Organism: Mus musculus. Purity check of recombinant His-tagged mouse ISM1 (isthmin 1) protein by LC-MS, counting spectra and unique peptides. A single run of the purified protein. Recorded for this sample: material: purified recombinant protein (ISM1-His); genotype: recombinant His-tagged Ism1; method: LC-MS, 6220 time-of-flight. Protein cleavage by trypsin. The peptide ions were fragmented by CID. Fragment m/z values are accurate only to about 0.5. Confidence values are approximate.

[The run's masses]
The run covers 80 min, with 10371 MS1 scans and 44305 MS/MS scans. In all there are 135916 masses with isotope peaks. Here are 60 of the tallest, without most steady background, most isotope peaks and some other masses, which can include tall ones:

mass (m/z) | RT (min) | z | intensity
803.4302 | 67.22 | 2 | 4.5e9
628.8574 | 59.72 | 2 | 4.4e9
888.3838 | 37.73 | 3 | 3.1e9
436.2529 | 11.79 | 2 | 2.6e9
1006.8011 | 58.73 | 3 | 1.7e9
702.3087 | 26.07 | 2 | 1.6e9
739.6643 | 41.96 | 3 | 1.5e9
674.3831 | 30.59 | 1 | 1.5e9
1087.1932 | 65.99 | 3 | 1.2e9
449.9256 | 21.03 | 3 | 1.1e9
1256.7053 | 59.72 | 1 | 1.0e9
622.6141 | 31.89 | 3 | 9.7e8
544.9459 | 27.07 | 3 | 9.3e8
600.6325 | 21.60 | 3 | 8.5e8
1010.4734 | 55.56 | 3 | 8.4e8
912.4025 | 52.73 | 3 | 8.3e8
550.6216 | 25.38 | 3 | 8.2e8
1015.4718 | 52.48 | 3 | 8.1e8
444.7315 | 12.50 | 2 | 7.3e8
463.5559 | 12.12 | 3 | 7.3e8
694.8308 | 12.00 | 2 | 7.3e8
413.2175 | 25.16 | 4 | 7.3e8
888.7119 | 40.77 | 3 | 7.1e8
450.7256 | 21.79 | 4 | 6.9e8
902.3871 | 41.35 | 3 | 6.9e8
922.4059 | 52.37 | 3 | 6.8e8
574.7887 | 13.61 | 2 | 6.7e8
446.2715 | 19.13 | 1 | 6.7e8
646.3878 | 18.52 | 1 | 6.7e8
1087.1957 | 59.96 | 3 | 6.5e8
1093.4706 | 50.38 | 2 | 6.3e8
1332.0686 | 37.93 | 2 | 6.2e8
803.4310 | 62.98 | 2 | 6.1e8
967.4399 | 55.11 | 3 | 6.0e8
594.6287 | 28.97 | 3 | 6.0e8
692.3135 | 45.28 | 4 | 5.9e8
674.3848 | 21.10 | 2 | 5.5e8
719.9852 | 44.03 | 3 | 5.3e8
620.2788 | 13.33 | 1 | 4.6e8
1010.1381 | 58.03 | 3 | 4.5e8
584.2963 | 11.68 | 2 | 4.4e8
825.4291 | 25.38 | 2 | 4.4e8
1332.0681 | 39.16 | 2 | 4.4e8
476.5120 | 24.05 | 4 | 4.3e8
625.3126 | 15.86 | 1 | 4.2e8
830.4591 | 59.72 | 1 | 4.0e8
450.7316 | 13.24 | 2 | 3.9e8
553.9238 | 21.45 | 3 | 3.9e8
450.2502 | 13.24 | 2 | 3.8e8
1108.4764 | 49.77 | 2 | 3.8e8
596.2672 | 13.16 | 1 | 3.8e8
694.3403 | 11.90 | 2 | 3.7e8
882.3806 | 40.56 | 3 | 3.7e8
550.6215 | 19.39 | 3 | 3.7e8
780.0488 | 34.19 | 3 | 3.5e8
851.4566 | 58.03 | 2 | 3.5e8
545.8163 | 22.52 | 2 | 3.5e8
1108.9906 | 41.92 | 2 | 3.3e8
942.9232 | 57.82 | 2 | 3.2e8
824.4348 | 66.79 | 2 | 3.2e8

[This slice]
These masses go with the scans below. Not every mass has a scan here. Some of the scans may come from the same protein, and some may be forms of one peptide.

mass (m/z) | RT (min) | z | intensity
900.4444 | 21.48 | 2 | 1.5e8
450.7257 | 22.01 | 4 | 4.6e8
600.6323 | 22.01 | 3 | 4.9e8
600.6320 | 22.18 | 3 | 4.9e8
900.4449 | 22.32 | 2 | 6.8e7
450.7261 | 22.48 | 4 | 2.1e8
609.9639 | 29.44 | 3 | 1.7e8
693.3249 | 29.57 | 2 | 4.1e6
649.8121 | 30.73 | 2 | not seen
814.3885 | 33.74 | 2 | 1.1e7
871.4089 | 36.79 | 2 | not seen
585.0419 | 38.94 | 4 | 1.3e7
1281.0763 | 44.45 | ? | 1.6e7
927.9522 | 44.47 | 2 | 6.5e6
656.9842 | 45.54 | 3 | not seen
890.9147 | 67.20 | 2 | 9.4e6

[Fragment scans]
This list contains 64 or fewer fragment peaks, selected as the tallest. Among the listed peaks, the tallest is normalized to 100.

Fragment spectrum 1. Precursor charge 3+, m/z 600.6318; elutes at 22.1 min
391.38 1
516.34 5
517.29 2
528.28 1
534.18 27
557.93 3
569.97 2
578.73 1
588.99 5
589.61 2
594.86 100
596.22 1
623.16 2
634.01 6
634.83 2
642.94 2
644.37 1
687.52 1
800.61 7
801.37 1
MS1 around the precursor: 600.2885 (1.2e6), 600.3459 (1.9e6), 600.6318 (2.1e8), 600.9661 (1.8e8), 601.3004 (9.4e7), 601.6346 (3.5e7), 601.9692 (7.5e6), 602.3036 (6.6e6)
Ion assignments: y4+ 516.34, y10++ 623.16, y13++ +PEE 800.61, y13+++ 534.18, y14+++ +A 557.93, b11-H2O++ 634.01, precursor-H2O+++ 594.86, y4+ M+1 517.29
Peptide call: EAPEEHQVVHQPFPR [90%]

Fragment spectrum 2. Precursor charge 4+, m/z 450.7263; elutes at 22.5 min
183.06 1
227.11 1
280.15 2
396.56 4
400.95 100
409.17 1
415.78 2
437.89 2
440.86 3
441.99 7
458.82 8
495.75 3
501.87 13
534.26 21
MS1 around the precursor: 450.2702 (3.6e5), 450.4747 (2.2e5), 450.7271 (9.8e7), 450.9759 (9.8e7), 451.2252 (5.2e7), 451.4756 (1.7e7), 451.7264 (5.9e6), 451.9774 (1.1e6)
Ion assignments: y7++ 440.86, y11+++ 458.82, y13+++ +PE 534.26, y12-H2O+++ 495.75
Peptide call: EAPEEHQVVHQPFPR [90%]

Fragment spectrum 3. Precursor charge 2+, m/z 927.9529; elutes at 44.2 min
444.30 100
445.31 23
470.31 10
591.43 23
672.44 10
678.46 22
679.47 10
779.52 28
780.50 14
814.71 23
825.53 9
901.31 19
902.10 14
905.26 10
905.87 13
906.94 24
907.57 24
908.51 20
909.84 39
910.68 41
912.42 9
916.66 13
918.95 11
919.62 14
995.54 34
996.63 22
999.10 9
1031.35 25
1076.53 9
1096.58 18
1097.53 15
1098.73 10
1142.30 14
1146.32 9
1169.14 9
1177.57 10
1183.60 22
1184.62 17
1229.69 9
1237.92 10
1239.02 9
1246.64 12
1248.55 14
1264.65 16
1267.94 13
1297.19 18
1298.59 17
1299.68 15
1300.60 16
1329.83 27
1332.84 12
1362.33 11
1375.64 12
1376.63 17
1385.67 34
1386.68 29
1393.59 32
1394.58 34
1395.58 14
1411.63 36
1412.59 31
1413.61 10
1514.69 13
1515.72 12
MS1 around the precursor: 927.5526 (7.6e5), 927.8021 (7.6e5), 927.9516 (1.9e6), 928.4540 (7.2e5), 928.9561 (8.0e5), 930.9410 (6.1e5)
Ion assignments: y4+ 444.30, y5+ +F 591.43, y6+ +S 678.46, y7+ +T 779.52, y8+ +E 908.51, y9+ +S 995.54, y10+ +T 1096.58, y11+ +S 1183.60, y12+ +D 1298.59, y13+ +S 1385.67, y14+ +E 1514.69, y15++ +L 814.71, b4+ 470.31, b6+ +SD 672.44, b10+ 1076.53, b11+ +T 1177.57, b12+ +S 1264.65, b13+ +F 1411.63, b12-H2O+ 1246.64, b13-H2O+ 1393.59, b13-NH3+ 1394.58, precursor-H2O++ 918.95, y4+ M+1 445.31, y6+ M+1 679.47, y7+ M+1 780.50, y9+ M+1 996.63, y10+ M+1 1097.53, y11+ M+1 1184.62, y12+ M+1 1299.68, y13+ M+1 1386.68, b13-NH3+ M+1 1395.58, b13+ M+1 1412.59, y14+ M+1 1515.72
Peptide call: LNLESDSTSETSFPLSK [99%]

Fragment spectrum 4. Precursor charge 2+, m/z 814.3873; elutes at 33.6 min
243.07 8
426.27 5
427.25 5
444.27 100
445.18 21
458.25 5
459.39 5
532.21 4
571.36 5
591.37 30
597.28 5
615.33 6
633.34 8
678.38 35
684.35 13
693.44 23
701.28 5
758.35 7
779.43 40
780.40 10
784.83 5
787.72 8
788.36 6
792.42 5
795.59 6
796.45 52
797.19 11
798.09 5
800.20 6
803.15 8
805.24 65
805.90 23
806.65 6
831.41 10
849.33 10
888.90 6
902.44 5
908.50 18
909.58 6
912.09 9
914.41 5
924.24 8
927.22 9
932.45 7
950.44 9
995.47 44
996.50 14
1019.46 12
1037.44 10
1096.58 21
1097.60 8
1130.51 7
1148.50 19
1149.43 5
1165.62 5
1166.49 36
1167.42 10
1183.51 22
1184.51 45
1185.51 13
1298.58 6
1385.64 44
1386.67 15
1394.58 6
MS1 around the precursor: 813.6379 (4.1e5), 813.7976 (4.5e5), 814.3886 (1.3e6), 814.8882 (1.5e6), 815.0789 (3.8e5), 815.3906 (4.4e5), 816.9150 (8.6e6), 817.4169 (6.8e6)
Against scan 3, this peptide measures about 227.13 Da lighter. Recurring here: that scan's y6+, y7+, y8+, y9+, y10+, y11+, y12+ and y13+. Shifted by that mass: scan 3's b4+ to 243.07 (b2+ here), b6+ to 445.18 (b4+ here), b10+ to 849.33 (b8+ here), b11+ to 950.44 (b9+ here), b12+ to 1037.44 (b10+ here).
Ion assignments: y4+ 444.27, y5+ +F 591.37, y6+ +S 678.38, y7+ +T 779.43, y8+ +E 908.50, y9+ +S 995.47, y10+ +T 1096.58, y11+ +S 1183.51, y12+ +D 1298.58, y13+ +S 1385.64, y13++ 693.44, b2+ +LE 243.07, b4+ +SD 445.18, b5+ +S 532.21, b6+ +T 633.34, b8+ +SE 849.33, b9+ +T 950.44, b10+ +S 1037.44, b11+ +F 1184.51, b13+ +PL 1394.58, y4-H2O+ 426.27, y11-H2O+ 1165.62, y13-H2O++ 684.35, b6-H2O+ 615.33, b8-H2O+ 831.41, b9-H2O+ 932.45, b10-H2O+ 1019.46, b11-H2O+ 1166.49, precursor-H2O++ 805.24, y7+ M+1 780.40, y8+ M+1 909.58, y9+ M+1 996.50, y10+ M+1 1097.60, b11-H2O+ M+1 1167.42, b11+ M+1 1185.51, y13+ M+1 1386.67
Peptide call: LESDSTSETSFPLSK [99%]

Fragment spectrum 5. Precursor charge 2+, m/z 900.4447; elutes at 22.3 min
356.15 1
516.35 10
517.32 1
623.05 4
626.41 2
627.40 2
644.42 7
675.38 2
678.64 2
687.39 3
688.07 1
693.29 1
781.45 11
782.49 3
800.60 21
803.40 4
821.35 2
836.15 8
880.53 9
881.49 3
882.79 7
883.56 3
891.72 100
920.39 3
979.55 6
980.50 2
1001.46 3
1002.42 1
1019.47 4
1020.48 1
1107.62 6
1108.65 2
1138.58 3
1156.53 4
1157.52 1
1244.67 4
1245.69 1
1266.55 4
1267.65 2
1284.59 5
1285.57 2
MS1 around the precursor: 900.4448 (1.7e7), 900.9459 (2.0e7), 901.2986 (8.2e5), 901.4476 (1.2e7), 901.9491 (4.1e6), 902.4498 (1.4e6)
Same neutral mass as scan 1, at another charge and at about the same time. Recurring here: that scan's y4+, y10++ and y13++.
Ion assignments: y4+ 516.35, y5+ +Q 644.42, y6+ +H 781.45, y7+ +V 880.53, y8+ +V 979.55, y9+ +Q 1107.62, y10+ +H 1244.67, y10++ 623.05, y11++ +E 687.39, y13++ +PE 800.60, y14++ +A 836.15, b6+ 693.29, b7+ +Q 821.35, b8+ +V 920.39, b9+ +V 1019.47, b10+ +H 1156.53, b11+ +Q 1284.59, y5-NH3+ 627.40, b6-H2O+ 675.38, b7-H2O+ 803.40, b9-H2O+ 1001.46, b10-H2O+ 1138.58, b11-H2O+ 1266.55, precursor-H2O++ 891.72, y4+ M+1 517.32, y6+ M+1 782.49, y7+ M+1 881.49, y8+ M+1 980.50, b9+ M+1 1020.48, y9+ M+1 1108.65, b10+ M+1 1157.52, y10+ M+1 1245.69, b11+ M+1 1285.57
Peptide call: EAPEEHQVVHQPFPR [99%]

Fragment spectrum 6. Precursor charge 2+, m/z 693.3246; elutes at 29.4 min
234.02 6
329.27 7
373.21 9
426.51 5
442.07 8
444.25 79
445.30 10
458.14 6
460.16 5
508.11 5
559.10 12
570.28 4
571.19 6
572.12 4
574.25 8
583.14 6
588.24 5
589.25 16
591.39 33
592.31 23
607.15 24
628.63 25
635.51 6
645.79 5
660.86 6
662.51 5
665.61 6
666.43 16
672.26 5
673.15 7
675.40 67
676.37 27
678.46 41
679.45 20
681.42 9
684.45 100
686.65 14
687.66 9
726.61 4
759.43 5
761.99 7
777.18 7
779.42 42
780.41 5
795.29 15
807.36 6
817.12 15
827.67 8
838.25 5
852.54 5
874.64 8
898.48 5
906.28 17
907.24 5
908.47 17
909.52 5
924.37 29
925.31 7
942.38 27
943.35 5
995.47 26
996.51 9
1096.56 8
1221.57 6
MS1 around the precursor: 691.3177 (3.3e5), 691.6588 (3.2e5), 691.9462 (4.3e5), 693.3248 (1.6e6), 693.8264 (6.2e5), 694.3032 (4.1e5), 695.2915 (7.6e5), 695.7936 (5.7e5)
Against scan 4, this peptide measures about 242.13 Da lighter. Recurring here: scan 4's y4+, y5+, y6+, y7+, y8+, y9+ and y10+. Shifted by that mass: that scan's b8+ to 607.15 (b6+ here), b10+ to 795.29 (b8+ here), b11+ to 942.38 (b9+ here).
Ion assignments: y2+ +SK 234.02, y4+ +PL 444.25, y5+ +F 591.39, y6+ +S 678.46, y7+ +T 779.42, y8+ +E 908.47, y9+ +S 995.47, y10+ +T 1096.56, b6+ 607.15, b8+ +TS 795.29, b9+ +F 942.38, y3-H2O+ 329.27, y5-NH3+ 574.25, b4-H2O+ 373.21, b5-H2O+ 460.16, b6-H2O+ 589.25, b9-H2O+ 924.37, b12-H2O+ 1221.57, precursor-H2O++ 684.45, y4+ M+1 445.30, y6+ M+1 679.45, y7+ M+1 780.41, y8+ M+1 909.52, b9-H2O+ M+1 925.31, b9+ M+1 943.35, y9+ M+1 996.51
Peptide call: SDSTSETSFPLSK [99%]

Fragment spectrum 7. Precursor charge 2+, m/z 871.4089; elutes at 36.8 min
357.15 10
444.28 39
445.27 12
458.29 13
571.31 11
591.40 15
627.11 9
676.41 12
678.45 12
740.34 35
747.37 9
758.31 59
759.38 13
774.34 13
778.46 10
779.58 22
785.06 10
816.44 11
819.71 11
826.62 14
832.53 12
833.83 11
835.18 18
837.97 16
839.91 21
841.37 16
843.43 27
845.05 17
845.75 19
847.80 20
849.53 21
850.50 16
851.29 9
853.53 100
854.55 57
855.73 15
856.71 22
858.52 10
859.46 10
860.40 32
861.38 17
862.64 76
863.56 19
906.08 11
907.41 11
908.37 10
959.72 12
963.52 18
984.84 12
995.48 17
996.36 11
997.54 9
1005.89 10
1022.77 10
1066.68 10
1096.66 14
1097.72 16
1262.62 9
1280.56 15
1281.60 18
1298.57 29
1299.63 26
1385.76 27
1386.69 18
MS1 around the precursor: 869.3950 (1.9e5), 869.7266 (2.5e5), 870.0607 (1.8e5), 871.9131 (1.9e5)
Compared with scan 3, this peptide measures about 113.09 Da lighter. Shared peaks include scan 3's y5+, y6+, y7+, y9+, y10+ and y13+. Shifted by that mass, divided by the ion's charge: scan 3's b4+ to 357.15 (b3+ here), b10+ to 963.52 (b9+ here), y15++ to 758.31 (y14++ here).
Ion assignments: y5+ 591.40, y6+ +S 678.45, y7+ +T 779.58, y9+ +SE 995.48, y10+ +T 1096.66, y13+ +SDS 1385.76, y14++ +E 758.31, b3+ +NLE 357.15, b7+ 747.37, b9+ +SE 963.52, b8-H2O+ 816.44, y4+ or b4+ 444.28, b12-H2O+ or y12-H2O+ 1280.56, b12-NH3+ or y12-NH3+ 1281.60, y12+ or b12+ 1298.57, precursor-H2O++ 862.64, y9+ M+1 996.36, y13+ M+1 1386.69
Peptide call: NLESDSTSETSFPLSK [99%]

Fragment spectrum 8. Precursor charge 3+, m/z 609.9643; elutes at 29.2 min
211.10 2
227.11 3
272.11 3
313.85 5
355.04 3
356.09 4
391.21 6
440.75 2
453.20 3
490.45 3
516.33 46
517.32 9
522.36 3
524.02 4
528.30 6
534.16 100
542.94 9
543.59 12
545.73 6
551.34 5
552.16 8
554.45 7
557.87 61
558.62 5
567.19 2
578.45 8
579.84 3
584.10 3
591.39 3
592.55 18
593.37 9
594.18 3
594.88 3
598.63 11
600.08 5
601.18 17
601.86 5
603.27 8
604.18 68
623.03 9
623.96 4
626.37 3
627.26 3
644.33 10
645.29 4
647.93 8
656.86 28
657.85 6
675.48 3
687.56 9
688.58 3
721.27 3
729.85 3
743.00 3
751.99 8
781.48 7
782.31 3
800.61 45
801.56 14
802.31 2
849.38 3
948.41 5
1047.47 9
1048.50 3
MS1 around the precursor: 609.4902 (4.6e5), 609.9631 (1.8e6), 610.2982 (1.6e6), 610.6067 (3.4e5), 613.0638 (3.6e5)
Relative to scan 5, this peptide measures about 28.00 Da heavier. The peaks in common include scan 5's y4+, y5+, y6+, y10++, y11++ and y13++. Moved by the same mass: that scan's b6+ to 721.27, b7+ to 849.38, b8+ to 948.41, b9+ to 1047.47.
Ion assignments: y2+ +PR 272.11, y4+ +PF 516.33, y5+ +Q 644.33, y6+ +H 781.48, y7++ +V 440.75, y8++ +V 490.45, y9++ +Q 554.45, y10++ +H 623.03, y11++ +E 687.56, y12++ +E 751.99, y13++ +P 800.61, y13+++ 534.16, y14+++ +A 557.87, b6+ 721.27, b7+ +Q 849.38, b8+ +V 948.41, b9+ +V 1047.47, b10++ +H 592.55, b11++ +Q 656.86, y5-H2O+ 626.37, b2-H2O+ 211.10, b11-H2O++ 647.93, precursor-H2O+++ 604.18, y4+ M+1 517.32, y5+ M+1 645.29, y6+ M+1 782.31, b9+ M+1 1048.50
Peptide call: (fo)-EAPEEHQVVHQPFPR [80%]; alternatively something unlisted [20%]

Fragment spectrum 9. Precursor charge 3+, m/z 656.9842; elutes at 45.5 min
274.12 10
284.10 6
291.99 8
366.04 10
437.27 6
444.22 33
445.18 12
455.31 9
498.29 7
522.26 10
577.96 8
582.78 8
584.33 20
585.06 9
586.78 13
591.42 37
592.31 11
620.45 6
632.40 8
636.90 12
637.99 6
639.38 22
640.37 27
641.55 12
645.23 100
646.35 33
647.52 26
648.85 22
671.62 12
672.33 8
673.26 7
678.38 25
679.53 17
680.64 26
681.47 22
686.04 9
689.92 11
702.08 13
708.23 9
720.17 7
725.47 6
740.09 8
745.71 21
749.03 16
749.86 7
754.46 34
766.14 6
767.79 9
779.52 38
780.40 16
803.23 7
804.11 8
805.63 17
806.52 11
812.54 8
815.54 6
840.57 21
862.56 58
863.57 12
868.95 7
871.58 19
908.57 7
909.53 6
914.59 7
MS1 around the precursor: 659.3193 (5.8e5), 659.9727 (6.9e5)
Against scan 3, the neutral mass is about 114.04 Da heavier. Recurring here: scan 3's y4+, y5+, y6+, y7+ and y8+. Shifted by that mass, divided by the ion's charge: scan 3's b4+ to 584.33 (b5+ here), y15++ to 871.58 (y16++ here).
Ion assignments: y4+ 444.22, y5+ +F 591.42, y6+ +S 678.38, y7+ +T 779.52, y8+ +E 908.57, y9++ +S 498.29, y16++ 871.58, b4+ 455.31, b5+ +E 584.33, b13++ 689.92, y16-H2O++ 862.56, b10-H2O++ 522.26, b11-H2O++ 586.78, b14-H2O++ 754.46, y4+ M+1 445.18, y7+ M+1 780.40
Peptide call: NLNLESDSTSETSFPLSK [99%]

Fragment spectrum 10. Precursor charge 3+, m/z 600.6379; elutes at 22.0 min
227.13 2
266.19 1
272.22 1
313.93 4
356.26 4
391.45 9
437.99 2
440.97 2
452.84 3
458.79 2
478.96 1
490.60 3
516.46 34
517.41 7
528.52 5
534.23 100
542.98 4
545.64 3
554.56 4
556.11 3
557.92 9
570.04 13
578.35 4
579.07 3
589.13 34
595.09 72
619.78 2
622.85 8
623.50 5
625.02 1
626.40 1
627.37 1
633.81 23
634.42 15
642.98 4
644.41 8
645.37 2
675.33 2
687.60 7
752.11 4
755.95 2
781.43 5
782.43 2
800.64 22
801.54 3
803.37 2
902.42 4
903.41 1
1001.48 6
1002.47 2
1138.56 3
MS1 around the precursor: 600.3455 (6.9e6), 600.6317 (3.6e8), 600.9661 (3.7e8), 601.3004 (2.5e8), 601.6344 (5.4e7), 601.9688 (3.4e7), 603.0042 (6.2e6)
Same neutral mass as scan 5, at another charge and at about the same time. Shared peaks include scan 5's y4+, y5+, y6+, y10++, y11++ and y13++.
Ion assignments: y4+ 516.46, y5+ +Q 644.41, y6+ +H 781.43, y6++ 391.45, y7++ +V 440.97, y8++ +V 490.60, y9++ +Q 554.56, y10++ +H 622.85, y11++ +E 687.60, y12++ +E 752.11, y13++ +P 800.64, y13+++ 534.23, y14+++ +A 557.92, b5+ 556.11, b10++ 579.07, b11++ +Q 642.98, b6-H2O+ 675.33, b8-H2O+ 902.42, b9-H2O+ 1001.48, b10-H2O+ 1138.56, b10-H2O++ 570.04, b11-H2O++ 633.81, precursor-H2O+++ 595.09, y4+ M+1 517.41, y5+ M+1 645.37, y6+ M+1 782.43
Peptide call: EAPEEHQVVHQPFPR [90%]

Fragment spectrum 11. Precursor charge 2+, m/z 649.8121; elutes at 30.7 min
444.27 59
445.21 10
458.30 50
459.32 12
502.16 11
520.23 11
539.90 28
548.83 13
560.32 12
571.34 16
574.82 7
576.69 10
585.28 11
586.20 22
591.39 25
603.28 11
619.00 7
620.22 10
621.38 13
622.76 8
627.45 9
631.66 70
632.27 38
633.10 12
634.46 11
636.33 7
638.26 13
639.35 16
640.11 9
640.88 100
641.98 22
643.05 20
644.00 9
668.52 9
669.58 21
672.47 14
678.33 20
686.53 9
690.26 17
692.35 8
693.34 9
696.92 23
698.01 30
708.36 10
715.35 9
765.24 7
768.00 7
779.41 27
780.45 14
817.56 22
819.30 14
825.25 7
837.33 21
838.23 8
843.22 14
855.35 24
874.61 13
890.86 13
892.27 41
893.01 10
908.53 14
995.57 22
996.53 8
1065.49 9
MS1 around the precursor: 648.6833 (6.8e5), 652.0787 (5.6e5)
Relative to scan 6, this peptide measures about 87.03 Da lighter. The peaks in common include that scan's y4+, y5+, y6+, y7+, y8+ and y9+. Shifted by that mass: that scan's b6+ to 520.23 (b5+ here), b8+ to 708.36 (b7+ here), b9+ to 855.35 (b8+ here).
Ion assignments: y4+ 444.27, y5+ +F 591.39, y6+ +S 678.33, y7+ +T 779.41, y8+ +E 908.53, y9+ +S 995.57, y10++ +T 548.83, b5+ 520.23, b7+ +TS 708.36, b8+ +F 855.35, b10+ +PL 1065.49, b5-H2O+ 502.16, b6-H2O+ 603.28, b7-H2O+ 690.26, b8-H2O+ 837.33, precursor-H2O++ 640.88, y4+ M+1 445.21, y7+ M+1 780.45, b8-H2O+ M+1 838.23, y9+ M+1 996.53
Peptide call: DSTSETSFPLSK [99%]

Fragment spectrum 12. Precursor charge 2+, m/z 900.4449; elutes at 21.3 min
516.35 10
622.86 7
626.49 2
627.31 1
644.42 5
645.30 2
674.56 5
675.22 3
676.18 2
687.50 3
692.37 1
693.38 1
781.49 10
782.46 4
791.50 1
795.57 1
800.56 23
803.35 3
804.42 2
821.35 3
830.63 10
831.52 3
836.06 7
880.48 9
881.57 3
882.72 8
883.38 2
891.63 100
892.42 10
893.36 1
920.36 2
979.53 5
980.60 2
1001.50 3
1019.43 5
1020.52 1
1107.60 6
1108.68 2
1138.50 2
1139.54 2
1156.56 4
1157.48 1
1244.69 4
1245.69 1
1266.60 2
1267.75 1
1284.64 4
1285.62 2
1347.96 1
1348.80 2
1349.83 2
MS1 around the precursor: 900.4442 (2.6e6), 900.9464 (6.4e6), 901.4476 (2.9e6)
Same precursor as scan 5. Shared peaks include scan 5's y7+, y8+, y9+, y10+, y10++, y11++, y13++ and y14++.
Ion assignments: y4+ 516.35, y5+ +Q 644.42, y6+ +H 781.49, y7+ +V 880.48, y8+ +V 979.53, y9+ +Q 1107.60, y10+ +H 1244.69, y10++ 622.86, y11++ +E 687.50, y13++ +PE 800.56, y14++ +A 836.06, b7+ 821.35, b9+ +VV 1019.43, b10+ +H 1156.56, b11+ +Q 1284.64, b6-H2O+ 675.22, b7-H2O+ 803.35, b9-H2O+ 1001.50, b10-H2O+ 1138.50, b11-H2O+ 1266.60, precursor-H2O++ 891.63, y5+ M+1 645.30, b6-H2O+ M+1 676.18, y6+ M+1 782.46, y7+ M+1 881.57, y8+ M+1 980.60, b9+ M+1 1020.52, y9+ M+1 1108.68, b10+ M+1 1157.48, y10+ M+1 1245.69, b11-H2O+ M+1 1267.75, b11+ M+1 1285.62
Peptide call: EAPEEHQVVHQPFPR [99%]

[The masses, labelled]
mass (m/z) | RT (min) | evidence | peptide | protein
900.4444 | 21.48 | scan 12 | EAPEEHQVVHQPFPR | Ism1
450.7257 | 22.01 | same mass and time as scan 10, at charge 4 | EAPEEHQVVHQPFPR | Ism1
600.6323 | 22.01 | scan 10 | EAPEEHQVVHQPFPR | Ism1
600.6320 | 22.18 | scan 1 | EAPEEHQVVHQPFPR | Ism1
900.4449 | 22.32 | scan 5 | EAPEEHQVVHQPFPR | Ism1
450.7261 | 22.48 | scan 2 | EAPEEHQVVHQPFPR | Ism1
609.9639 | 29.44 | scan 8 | (fo)-EAPEEHQVVHQPFPR (uncertain) | Ism1, if the peptide is right
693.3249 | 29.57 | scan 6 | SDSTSETSFPLSK | Ism1
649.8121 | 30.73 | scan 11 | DSTSETSFPLSK | Ism1
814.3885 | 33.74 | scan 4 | LESDSTSETSFPLSK | Ism1
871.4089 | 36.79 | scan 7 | NLESDSTSETSFPLSK | Ism1
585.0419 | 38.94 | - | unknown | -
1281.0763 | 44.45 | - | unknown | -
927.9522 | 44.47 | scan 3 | LNLESDSTSETSFPLSK | Ism1
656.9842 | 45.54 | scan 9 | NLNLESDSTSETSFPLSK | Ism1
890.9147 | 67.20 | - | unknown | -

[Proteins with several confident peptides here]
- Scans 1, 2, 3, 4, 5, 6, 7, 9, 10, 11 and 12: 7 peptides of Isthmin-1 (Ism1, A2ATD1). These scans cover residues 41-73 of its 454 residues. Scan 8 may belong here too.